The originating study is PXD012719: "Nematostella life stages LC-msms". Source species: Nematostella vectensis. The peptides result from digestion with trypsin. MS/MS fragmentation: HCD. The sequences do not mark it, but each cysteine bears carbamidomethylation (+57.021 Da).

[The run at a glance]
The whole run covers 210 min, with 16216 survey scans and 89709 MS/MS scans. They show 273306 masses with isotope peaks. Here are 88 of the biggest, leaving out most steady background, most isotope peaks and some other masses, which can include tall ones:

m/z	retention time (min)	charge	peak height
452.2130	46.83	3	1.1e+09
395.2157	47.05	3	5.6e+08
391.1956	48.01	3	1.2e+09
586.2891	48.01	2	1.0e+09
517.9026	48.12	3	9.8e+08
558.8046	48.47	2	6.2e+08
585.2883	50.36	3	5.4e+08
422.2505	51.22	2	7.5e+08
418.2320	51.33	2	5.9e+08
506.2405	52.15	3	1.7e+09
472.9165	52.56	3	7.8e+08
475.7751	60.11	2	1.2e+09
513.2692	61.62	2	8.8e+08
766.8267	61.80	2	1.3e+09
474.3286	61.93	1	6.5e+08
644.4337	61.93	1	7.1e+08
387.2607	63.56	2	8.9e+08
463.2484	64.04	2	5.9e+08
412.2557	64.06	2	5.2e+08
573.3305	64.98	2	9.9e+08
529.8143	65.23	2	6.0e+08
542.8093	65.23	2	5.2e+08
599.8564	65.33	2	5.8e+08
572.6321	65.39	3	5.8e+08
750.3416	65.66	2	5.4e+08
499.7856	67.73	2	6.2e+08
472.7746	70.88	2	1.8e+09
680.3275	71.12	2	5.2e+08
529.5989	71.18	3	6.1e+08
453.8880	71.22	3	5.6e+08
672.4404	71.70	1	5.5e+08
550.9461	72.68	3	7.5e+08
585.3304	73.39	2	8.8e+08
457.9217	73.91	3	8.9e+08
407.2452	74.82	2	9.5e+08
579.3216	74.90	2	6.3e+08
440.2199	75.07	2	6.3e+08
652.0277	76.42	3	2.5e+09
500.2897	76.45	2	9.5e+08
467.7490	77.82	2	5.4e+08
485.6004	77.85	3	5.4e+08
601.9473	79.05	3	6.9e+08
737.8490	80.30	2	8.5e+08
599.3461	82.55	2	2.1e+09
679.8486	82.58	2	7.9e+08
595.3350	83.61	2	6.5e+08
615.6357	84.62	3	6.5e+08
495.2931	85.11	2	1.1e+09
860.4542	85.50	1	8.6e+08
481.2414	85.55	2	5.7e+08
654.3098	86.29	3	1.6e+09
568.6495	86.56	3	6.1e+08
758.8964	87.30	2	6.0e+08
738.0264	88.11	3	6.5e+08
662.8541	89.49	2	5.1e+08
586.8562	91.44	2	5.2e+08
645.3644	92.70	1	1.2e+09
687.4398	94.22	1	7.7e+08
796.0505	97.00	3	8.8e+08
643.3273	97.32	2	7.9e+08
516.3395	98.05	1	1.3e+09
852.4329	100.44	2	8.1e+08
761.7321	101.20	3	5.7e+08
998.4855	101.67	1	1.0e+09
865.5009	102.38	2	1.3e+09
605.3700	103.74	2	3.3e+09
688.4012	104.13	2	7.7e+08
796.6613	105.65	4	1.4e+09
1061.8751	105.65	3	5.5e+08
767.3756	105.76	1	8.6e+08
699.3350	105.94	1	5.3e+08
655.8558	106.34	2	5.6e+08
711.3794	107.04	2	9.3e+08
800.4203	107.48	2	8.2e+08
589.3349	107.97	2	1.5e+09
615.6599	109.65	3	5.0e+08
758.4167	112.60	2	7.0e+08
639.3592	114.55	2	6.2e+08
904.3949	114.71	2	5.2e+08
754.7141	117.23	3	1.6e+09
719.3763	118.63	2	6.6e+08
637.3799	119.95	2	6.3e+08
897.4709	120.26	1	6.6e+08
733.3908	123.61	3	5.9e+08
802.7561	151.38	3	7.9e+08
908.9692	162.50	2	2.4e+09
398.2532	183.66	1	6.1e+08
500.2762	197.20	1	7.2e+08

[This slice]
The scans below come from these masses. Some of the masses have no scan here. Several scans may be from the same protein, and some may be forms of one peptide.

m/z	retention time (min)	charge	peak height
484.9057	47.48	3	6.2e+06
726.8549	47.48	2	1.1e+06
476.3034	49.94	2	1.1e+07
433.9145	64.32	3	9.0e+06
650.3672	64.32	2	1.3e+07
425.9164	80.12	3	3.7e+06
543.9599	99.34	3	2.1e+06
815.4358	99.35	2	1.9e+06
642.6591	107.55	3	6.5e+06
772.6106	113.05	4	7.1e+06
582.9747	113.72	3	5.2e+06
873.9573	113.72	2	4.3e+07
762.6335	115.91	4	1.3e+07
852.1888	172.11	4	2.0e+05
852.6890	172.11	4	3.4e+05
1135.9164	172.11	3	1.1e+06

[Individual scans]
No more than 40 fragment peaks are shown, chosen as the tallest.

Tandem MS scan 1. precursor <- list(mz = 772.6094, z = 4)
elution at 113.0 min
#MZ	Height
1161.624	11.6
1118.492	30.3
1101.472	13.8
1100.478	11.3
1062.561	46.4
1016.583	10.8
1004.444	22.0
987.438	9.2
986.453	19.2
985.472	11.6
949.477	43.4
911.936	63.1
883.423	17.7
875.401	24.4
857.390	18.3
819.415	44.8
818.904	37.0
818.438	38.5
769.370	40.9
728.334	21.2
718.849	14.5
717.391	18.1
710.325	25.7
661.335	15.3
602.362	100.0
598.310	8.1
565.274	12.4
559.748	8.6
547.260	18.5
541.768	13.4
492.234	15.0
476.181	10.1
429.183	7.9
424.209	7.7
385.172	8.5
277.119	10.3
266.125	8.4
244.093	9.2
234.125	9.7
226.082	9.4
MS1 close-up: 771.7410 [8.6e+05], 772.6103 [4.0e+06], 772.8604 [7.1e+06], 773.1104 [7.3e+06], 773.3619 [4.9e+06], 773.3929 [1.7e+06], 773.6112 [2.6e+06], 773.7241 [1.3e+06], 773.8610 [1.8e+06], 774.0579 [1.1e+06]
Hits:
1) EGLHQYFENFGEVTDCVLMTDPTTKR (0.99)
Source protein: RRM domain-containing protein (NEMVEDRAFT_v1g129741, A7SSE0)
Identified fragments:
| m/z | ion |
|---|---|
| 226.082 | internal EN-H2O |
| 244.093 | internal EN |
| 266.125 | internal HQ |
| 277.119 | internal FE |
| 476.181 | internal VTDC |
| 547.260 | b_5-H2O |
| 559.748 | b_9²⁺ |
| 565.274 | b_5 |
| 602.362 | y_5 |
| 661.335 | y_11²⁺ |
| 710.325 | b_6-H2O |
| 717.391 | y_6 |
| 718.849 | y_12²⁺ |
| 728.334 | b_6 |
| 769.370 | y_13²⁺ |
| 818.438 | y_7 |
| 818.904 | y_14²⁺ |
| 857.390 | b_7-H2O |
| 875.401 | b_7 |
| 883.423 | y_15²⁺ |
| 911.936 | y_16²⁺ |
| 949.477 | y_8 |
| 985.472 | y_17²⁺ |
| 1004.444 | b_8 |
| 1062.561 | y_9 |
| 1100.478 | b_9-H2O |
| 1101.472 | b_9-NH3 |
| 1118.492 | b_9 |
| 1161.624 | y_10 |

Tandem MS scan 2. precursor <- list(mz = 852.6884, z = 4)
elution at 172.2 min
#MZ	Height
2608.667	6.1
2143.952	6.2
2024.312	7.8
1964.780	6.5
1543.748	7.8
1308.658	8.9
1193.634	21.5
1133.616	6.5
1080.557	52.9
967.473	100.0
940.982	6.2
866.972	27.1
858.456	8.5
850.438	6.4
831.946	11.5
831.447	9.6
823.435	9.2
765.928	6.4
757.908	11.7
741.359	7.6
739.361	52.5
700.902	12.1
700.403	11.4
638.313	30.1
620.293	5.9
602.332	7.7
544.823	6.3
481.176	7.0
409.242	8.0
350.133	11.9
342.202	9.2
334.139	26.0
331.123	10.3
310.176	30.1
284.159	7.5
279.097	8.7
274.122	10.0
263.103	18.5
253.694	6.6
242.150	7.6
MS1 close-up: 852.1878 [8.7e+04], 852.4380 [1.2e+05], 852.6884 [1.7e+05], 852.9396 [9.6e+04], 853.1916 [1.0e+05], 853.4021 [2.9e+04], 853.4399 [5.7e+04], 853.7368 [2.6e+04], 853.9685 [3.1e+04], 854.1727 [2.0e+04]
Hits:
1) AFDPVSPLLHELTLQAMAYDLLDITNDVYK as its M+2 isotope (0.90)
Source protein: Syntaxin binding protein 1 (NEMVEDRAFT_v1g98056, A7RYS1)
Identified fragments:
| m/z | ion |
|---|---|
| 242.150 | internal LQ |
| 263.103 | internal FD |
| 274.122 | internal AMA |
| 279.097 | internal YD |
| 284.159 | internal PVS |
| 310.176 | y_2 |
| 331.123 | internal TND |
| 334.139 | b_3 |
| 342.202 | internal DLL |
| 350.133 | internal AYD |
| 409.242 | y_3 |
| 481.176 | internal MAYD |
| 620.293 | y_5-H2O |
| 638.313 | y_5 |
| 739.361 | y_6 |
| 831.447 | b_15²⁺ |
| 831.946 | b_15²⁺ 13C |
| 858.456 | b_16-NH3²⁺ |
| 866.972 | b_16²⁺ |
| 967.473 | y_8 |
| 1080.557 | y_9 |
| 1193.634 | y_10 |
| 1308.658 | y_11 |

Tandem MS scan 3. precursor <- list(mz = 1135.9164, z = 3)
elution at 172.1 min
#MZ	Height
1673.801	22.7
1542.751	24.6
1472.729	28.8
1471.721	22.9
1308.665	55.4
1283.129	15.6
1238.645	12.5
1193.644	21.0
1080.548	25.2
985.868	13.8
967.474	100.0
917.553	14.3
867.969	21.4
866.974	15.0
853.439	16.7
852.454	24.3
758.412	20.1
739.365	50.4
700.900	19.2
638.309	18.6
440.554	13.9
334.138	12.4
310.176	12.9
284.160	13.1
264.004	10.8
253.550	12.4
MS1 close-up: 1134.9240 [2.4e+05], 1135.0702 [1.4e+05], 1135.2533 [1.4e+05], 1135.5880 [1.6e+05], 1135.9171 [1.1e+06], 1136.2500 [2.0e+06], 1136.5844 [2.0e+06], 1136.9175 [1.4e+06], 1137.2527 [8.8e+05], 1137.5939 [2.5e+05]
Hits:
1) AFDPVSPLLHELTLQAMAYDLLDITNDVYK (0.90)
Source protein: Syntaxin binding protein 1 (NEMVEDRAFT_v1g98056, A7RYS1)
Identified fragments:
| m/z | ion |
|---|---|
| 284.160 | internal PVS |
| 310.176 | y_2 |
| 334.138 | b_3 |
| 638.309 | y_5 |
| 739.365 | y_6 |
| 758.412 | b_14-H2O²⁺ |
| 852.454 | y_7 |
| 866.974 | b_16²⁺ |
| 967.474 | y_8 |
| 1080.548 | y_9 |
| 1193.644 | y_10 |
| 1308.665 | y_11 |
| 1471.721 | y_12 |
| 1472.729 | y_12 13C |
| 1542.751 | y_13 |
| 1673.801 | y_14 |

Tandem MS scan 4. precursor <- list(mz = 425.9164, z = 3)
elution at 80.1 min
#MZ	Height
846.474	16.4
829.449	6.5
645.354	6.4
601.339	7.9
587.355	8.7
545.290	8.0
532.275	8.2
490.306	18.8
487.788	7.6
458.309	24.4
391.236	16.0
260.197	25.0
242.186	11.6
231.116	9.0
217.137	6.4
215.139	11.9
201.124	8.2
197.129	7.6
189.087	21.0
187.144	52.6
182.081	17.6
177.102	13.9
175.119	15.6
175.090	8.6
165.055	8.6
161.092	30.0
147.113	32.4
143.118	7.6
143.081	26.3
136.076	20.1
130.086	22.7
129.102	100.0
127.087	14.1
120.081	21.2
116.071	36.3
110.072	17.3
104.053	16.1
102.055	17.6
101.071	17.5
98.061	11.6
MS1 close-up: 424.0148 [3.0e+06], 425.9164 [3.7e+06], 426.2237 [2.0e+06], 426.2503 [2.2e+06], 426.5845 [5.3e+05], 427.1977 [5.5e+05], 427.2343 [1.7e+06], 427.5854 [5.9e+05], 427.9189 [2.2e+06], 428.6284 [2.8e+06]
Hits:
1) STLKDLQVMLK (0.99)
Source protein: Syntaxin binding protein 1 (NEMVEDRAFT_v1g98056, A7RYS1)
Identified fragments:
| m/z | ion |
|---|---|
| 101.071 | immonium Q |
| 104.053 | immonium M |
| 129.102 | y_1-H2O |
| 130.086 | y_1-NH3 |
| 147.113 | y_1 |
| 161.092 | a_2 |
| 189.087 | b_2 |
| 242.186 | y_2-H2O |
| 260.197 | y_2 |
| 391.236 | y_3 |
| 487.788 | y_8²⁺ |
| 490.306 | y_4 |
| 545.290 | b_5 |
| 601.339 | y_5-NH3 |
| 829.449 | y_7-NH3 |
| 846.474 | y_7 |

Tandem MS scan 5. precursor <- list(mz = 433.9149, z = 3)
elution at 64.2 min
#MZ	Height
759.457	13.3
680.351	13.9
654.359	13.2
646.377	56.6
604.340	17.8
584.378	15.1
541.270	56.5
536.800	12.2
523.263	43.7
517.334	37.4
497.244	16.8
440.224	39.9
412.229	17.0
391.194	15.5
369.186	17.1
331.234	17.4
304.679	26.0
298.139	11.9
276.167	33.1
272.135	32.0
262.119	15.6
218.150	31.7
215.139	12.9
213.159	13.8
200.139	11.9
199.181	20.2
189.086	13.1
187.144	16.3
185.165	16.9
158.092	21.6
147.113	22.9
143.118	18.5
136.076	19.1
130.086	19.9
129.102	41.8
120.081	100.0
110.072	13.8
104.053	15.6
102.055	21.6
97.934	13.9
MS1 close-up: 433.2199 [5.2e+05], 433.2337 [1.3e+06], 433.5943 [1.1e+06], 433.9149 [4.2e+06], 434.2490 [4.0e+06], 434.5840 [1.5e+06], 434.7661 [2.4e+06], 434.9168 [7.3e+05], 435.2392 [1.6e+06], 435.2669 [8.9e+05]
Hits:
1) RDPATIESVLAK (0.99)
Source protein: RRM domain-containing protein (NEMVEDRAFT_v1g129741, A7SSE0)
Identified fragments:
| m/z | ion |
|---|---|
| 102.055 | immonium E |
| 129.102 | y_1-H2O |
| 130.086 | y_1-NH3 |
| 147.113 | y_1 |
| 185.165 | internal VL-CO |
| 187.144 | internal TI-CO |
| 200.139 | y_2-H2O |
| 213.159 | internal VL |
| 215.139 | internal TI |
| 218.150 | y_2 |
| 272.135 | b_2 |
| 331.234 | y_3 |
| 369.186 | b_3 |
| 412.229 | a_4 |
| 440.224 | b_4 |
| 517.334 | y_5 |
| 523.263 | b_5-H2O |
| 541.270 | b_5 |
| 646.377 | y_6 |
| 654.359 | b_6 |
| 759.457 | y_7 |

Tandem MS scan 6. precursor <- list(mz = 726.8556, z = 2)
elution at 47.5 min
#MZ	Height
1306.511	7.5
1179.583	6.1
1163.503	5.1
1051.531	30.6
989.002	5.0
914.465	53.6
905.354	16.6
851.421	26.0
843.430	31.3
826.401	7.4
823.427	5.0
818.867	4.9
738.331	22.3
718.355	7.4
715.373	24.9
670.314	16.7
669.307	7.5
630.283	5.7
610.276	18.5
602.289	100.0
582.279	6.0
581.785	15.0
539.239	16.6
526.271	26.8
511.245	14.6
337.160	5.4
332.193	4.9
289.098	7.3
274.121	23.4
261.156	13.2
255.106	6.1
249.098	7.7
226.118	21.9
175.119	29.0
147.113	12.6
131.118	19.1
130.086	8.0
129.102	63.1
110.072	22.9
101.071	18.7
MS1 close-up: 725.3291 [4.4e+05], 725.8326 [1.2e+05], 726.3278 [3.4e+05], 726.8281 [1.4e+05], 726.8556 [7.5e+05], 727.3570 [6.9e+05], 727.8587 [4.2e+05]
Hits:
1) LCQHAQIPQSDR (0.99)
Source protein: Syntaxin binding protein 1 (NEMVEDRAFT_v1g98056, A7RYS1)
Identified fragments:
| m/z | ion |
|---|---|
| 101.071 | immonium Q |
| 110.072 | immonium H |
| 175.119 | y_1 |
| 226.118 | internal PQ |
| 274.121 | b_2 |
| 289.098 | internal CQ |
| 337.160 | internal QHA |
| 511.245 | a_4 |
| 526.271 | y_9²⁺ |
| 539.239 | b_4 |
| 581.785 | y_10-NH3²⁺ |
| 582.279 | b_10²⁺ |
| 602.289 | y_5 |
| 610.276 | b_5 |
| 670.314 | y_11²⁺ |
| 715.373 | y_6 |
| 738.331 | b_6 |
| 823.427 | a_7 |
| 826.401 | y_7-NH3 |
| 843.430 | y_7 |
| 851.421 | b_7 |
| 914.465 | y_8 |
| 1051.531 | y_9 |
| 1179.583 | y_10 |

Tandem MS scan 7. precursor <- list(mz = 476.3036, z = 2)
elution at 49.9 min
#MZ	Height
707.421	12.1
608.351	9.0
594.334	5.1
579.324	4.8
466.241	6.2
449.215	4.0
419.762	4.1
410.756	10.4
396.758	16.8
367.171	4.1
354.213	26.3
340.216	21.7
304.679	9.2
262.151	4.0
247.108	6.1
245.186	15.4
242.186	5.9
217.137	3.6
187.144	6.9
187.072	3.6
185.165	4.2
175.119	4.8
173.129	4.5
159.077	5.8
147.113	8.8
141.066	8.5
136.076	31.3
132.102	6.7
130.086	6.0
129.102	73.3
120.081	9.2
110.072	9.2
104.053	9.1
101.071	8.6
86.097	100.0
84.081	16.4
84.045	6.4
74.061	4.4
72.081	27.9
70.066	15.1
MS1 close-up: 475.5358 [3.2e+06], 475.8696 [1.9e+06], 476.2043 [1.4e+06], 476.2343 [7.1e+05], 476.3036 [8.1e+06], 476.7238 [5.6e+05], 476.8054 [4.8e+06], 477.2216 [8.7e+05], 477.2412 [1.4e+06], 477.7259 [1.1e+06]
Hits:
1) LKQTHVII (0.95)
Source protein: Acid phosphatase (NEMVEDRAFT_v1g239170, A7RLP2)
Identified fragments:
| m/z | ion |
|---|---|
| 72.081 | immonium V |
| 74.061 | immonium T |
| 84.045 | immonium Q-NH3 |
| 84.081 | immonium K-NH3 |
| 86.097 | immonium L/I |
| 101.071 | immonium Q |
| 110.072 | immonium H |
| 132.102 | y_1 |
| 242.186 | b_2 |
| 245.186 | y_2 |
| 304.679 | b_5²⁺ |
| 354.213 | b_6²⁺ |
| 367.171 | internal QTH |
| 410.756 | b_7²⁺ |
| 419.762 | y_7²⁺ |
| 466.241 | internal QTHV |
| 608.351 | b_5 |
| 707.421 | b_6 |

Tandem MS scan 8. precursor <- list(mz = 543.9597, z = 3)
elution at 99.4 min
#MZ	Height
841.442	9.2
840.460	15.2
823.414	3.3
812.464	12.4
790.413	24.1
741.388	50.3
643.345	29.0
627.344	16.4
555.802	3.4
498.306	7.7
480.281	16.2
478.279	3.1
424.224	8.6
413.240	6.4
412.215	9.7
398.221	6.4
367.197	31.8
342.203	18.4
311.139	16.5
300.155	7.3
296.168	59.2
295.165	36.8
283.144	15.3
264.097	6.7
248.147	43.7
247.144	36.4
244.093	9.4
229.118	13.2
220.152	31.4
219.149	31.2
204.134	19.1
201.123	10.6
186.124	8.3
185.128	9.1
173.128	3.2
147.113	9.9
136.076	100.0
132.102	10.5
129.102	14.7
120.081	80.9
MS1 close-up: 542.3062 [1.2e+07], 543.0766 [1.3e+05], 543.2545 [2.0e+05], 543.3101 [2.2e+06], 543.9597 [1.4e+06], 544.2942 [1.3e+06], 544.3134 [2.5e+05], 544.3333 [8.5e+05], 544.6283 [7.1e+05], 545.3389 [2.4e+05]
Hits:
1) LRDLENVFYLYGK (0.99)
Source protein: Uncharacterized protein (NEMVEDRAFT_v1g196990, A7RGY6)
Identified fragments:
| m/z | ion |
|---|---|
| 120.081 | immonium F |
| 129.102 | y_1-H2O |
| 136.076 | immonium Y |
| 147.113 | y_1 |
| 186.124 | y_2-H2O |
| 201.123 | internal DL-CO |
| 204.134 | y_2 |
| 219.149 | internal VF-CO |
| 229.118 | internal DL |
| 244.093 | internal EN |
| 247.144 | internal VF |
| 283.144 | internal FY-CO |
| 311.139 | internal FY |
| 367.197 | y_3 |
| 412.215 | b_7-NH3²⁺ |
| 424.224 | internal FYL |
| 480.281 | y_4 |
| 498.306 | b_4 |
| 627.344 | b_5 |
| 643.345 | y_5 |
| 741.388 | b_6 |
| 790.413 | y_6 |
| 812.464 | a_7 |
| 840.460 | b_7 |

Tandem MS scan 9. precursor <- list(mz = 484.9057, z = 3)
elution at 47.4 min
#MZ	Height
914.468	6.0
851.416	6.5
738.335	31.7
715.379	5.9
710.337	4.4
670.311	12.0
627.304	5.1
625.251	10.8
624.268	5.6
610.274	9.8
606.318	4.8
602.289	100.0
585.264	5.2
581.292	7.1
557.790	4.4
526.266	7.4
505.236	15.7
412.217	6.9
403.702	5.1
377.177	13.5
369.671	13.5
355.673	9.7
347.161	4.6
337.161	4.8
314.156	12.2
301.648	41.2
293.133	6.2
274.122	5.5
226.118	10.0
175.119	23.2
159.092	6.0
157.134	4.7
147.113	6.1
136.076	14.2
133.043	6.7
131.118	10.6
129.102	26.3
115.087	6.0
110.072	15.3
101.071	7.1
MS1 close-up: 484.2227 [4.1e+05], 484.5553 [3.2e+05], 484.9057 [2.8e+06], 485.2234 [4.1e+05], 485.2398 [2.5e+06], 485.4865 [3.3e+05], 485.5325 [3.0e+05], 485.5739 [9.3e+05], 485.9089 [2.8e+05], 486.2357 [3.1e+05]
The same neutral mass as scan 6, at another charge and at about the same time. Recurring here: scan 6's b_6, b_7, y_1, y_5, y_6, y_8, y_9²⁺ and y_11²⁺.
Hits:
1) LCQHAQIPQSDR (0.99)
Source protein: Syntaxin binding protein 1 (NEMVEDRAFT_v1g98056, A7RYS1)
Identified fragments:
| m/z | ion |
|---|---|
| 101.071 | immonium Q |
| 110.072 | immonium H |
| 133.043 | immonium C(cam) |
| 175.119 | y_1 |
| 226.118 | internal PQ |
| 274.122 | b_2 |
| 293.133 | y_5-NH3²⁺ |
| 301.648 | y_5²⁺ |
| 337.161 | internal QHA |
| 369.671 | b_6²⁺ |
| 377.177 | y_3 |
| 505.236 | y_4 |
| 526.266 | y_9²⁺ |
| 581.292 | y_10-H2O²⁺ |
| 585.264 | y_5-NH3 |
| 602.289 | y_5 |
| 610.274 | b_5 |
| 670.311 | y_11²⁺ |
| 710.337 | a_6 |
| 715.379 | y_6 |
| 738.335 | b_6 |
| 851.416 | b_7 |
| 914.468 | y_8 |

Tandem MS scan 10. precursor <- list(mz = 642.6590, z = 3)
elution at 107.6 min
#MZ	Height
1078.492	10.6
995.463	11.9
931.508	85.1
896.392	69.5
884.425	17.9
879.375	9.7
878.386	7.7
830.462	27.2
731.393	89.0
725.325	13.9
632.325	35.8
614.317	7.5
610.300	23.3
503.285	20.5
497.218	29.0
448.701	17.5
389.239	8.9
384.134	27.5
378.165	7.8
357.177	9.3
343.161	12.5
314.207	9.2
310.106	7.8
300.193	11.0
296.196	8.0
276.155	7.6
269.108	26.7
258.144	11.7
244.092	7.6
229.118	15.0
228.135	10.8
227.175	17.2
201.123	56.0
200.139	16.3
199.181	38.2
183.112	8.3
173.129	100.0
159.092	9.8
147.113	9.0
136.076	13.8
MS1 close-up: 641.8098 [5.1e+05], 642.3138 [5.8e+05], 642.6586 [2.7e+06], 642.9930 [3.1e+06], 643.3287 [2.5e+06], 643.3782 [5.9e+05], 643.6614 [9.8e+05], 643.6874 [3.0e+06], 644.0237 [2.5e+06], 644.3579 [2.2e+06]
Hits:
1) MHDLIDNGVTVVENLEK (0.99)
Source protein: Syntaxin binding protein 1 (NEMVEDRAFT_v1g98056, A7RYS1)
Identified fragments:
| m/z | ion |
|---|---|
| 147.113 | y_1 |
| 173.129 | internal VT-CO |
| 183.112 | internal VT-H2O |
| 199.181 | internal LI-CO |
| 200.139 | internal NL-CO |
| 201.123 | internal VT |
| 227.175 | internal LI |
| 228.135 | internal NL |
| 229.118 | internal DL |
| 244.092 | internal EN |
| 258.144 | y_2-H2O |
| 269.108 | b_2 |
| 276.155 | y_2 |
| 300.193 | internal VTV |
| 343.161 | internal IDN |
| 357.177 | internal ENL |
| 384.134 | b_3 |
| 389.239 | y_3 |
| 448.701 | b_8²⁺ |
| 497.218 | b_4 |
| 503.285 | y_4 |
| 610.300 | b_5 |
| 614.317 | y_5-H2O |
| 632.325 | y_5 |
| 725.325 | b_6 |
| 731.393 | y_6 |
| 830.462 | y_7 |
| 878.386 | b_8-H2O |
| 896.392 | b_8 |
| 931.508 | y_8 |
| 995.463 | b_9 |
| 1078.492 | b_10-H2O |

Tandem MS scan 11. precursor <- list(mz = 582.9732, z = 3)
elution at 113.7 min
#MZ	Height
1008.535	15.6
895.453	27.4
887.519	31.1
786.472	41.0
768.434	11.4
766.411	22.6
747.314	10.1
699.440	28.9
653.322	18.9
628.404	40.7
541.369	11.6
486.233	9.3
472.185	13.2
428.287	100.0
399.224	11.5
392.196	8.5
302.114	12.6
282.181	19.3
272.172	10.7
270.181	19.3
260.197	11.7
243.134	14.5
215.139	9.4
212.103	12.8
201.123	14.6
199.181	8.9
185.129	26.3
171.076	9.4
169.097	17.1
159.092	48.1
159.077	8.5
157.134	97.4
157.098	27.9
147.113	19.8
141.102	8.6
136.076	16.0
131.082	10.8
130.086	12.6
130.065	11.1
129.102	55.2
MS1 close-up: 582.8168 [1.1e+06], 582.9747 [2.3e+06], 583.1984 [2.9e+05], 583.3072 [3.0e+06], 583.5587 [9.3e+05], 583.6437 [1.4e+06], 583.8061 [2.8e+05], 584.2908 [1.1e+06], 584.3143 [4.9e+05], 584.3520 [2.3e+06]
Hits:
1) AIWDCTLTSASLPAIK (0.99)
Source protein: Acid phosphatase (NEMVEDRAFT_v1g239170, A7RLP2)
Identified fragments:
| m/z | ion |
|---|---|
| 129.102 | y_1-H2O |
| 130.086 | y_1-NH3 |
| 131.082 | internal SA-CO |
| 141.102 | internal PA-CO |
| 147.113 | y_1 |
| 157.134 | a_2 |
| 159.077 | internal SA |
| 159.092 | immonium W |
| 169.097 | internal PA |
| 185.129 | b_2 |
| 201.123 | internal SL |
| 215.139 | internal TL |
| 260.197 | y_2 |
| 282.181 | internal LPA |
| 302.114 | internal WD |
| 428.287 | y_4 |
| 486.233 | b_4 |
| 541.369 | y_5 |
| 628.404 | y_6 |
| 699.440 | y_7 |
| 747.314 | b_6 |
| 786.472 | y_8 |
| 887.519 | y_9 |

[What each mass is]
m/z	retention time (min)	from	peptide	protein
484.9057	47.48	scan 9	LCQHAQIPQSDR	Syntaxin binding protein 1 (A7RYS1)
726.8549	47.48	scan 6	LCQHAQIPQSDR	Syntaxin binding protein 1 (A7RYS1)
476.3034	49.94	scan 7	LKQTHVII	Acid phosphatase (A7RLP2)
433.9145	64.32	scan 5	RDPATIESVLAK	RRM domain-containing protein (A7SSE0)
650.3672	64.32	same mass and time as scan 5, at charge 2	RDPATIESVLAK	RRM domain-containing protein (A7SSE0)
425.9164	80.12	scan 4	STLKDLQVMLK	Syntaxin binding protein 1 (A7RYS1)
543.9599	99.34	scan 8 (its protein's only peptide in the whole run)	LRDLENVFYLYGK	Uncharacterized protein (A7RGY6) (rests on one peptide)
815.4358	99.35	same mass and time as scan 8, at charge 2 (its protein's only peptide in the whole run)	LRDLENVFYLYGK	Uncharacterized protein (A7RGY6) (rests on one peptide)
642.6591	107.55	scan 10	MHDLIDNGVTVVENLEK	Syntaxin binding protein 1 (A7RYS1)
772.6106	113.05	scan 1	EGLHQYFENFGEVTDCVLMTDPTTKR	RRM domain-containing protein (A7SSE0)
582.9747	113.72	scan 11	AIWDCTLTSASLPAIK	Acid phosphatase (A7RLP2)
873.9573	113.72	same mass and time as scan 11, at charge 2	AIWDCTLTSASLPAIK	Acid phosphatase (A7RLP2)
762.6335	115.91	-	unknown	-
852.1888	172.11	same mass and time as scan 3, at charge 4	AFDPVSPLLHELTLQAMAYDLLDITNDVYK	Syntaxin binding protein 1 (A7RYS1)
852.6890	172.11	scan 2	AFDPVSPLLHELTLQAMAYDLLDITNDVYK as its M+2 isotope	Syntaxin binding protein 1 (A7RYS1)
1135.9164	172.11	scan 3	AFDPVSPLLHELTLQAMAYDLLDITNDVYK	Syntaxin binding protein 1 (A7RYS1)

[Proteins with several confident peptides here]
- Scans 1 and 5: 2 peptides of RRM domain-containing protein (NEMVEDRAFT_v1g129741, A7SSE0). These scans cover residues 28-53 and 63-74 of its 126 residues.
- Scans 2, 3, 4, 6, 9 and 10: 4 peptides of Syntaxin binding protein 1 (NEMVEDRAFT_v1g98056, A7RYS1). These scans cover residues 17-33, 205-234, 296-306 and 400-411 of its 545 residues.
- Scans 7 and 11: 2 peptides of Acid phosphatase (NEMVEDRAFT_v1g239170, A7RLP2). These scans cover residues 44-51 and 71-86 of its 460 residues.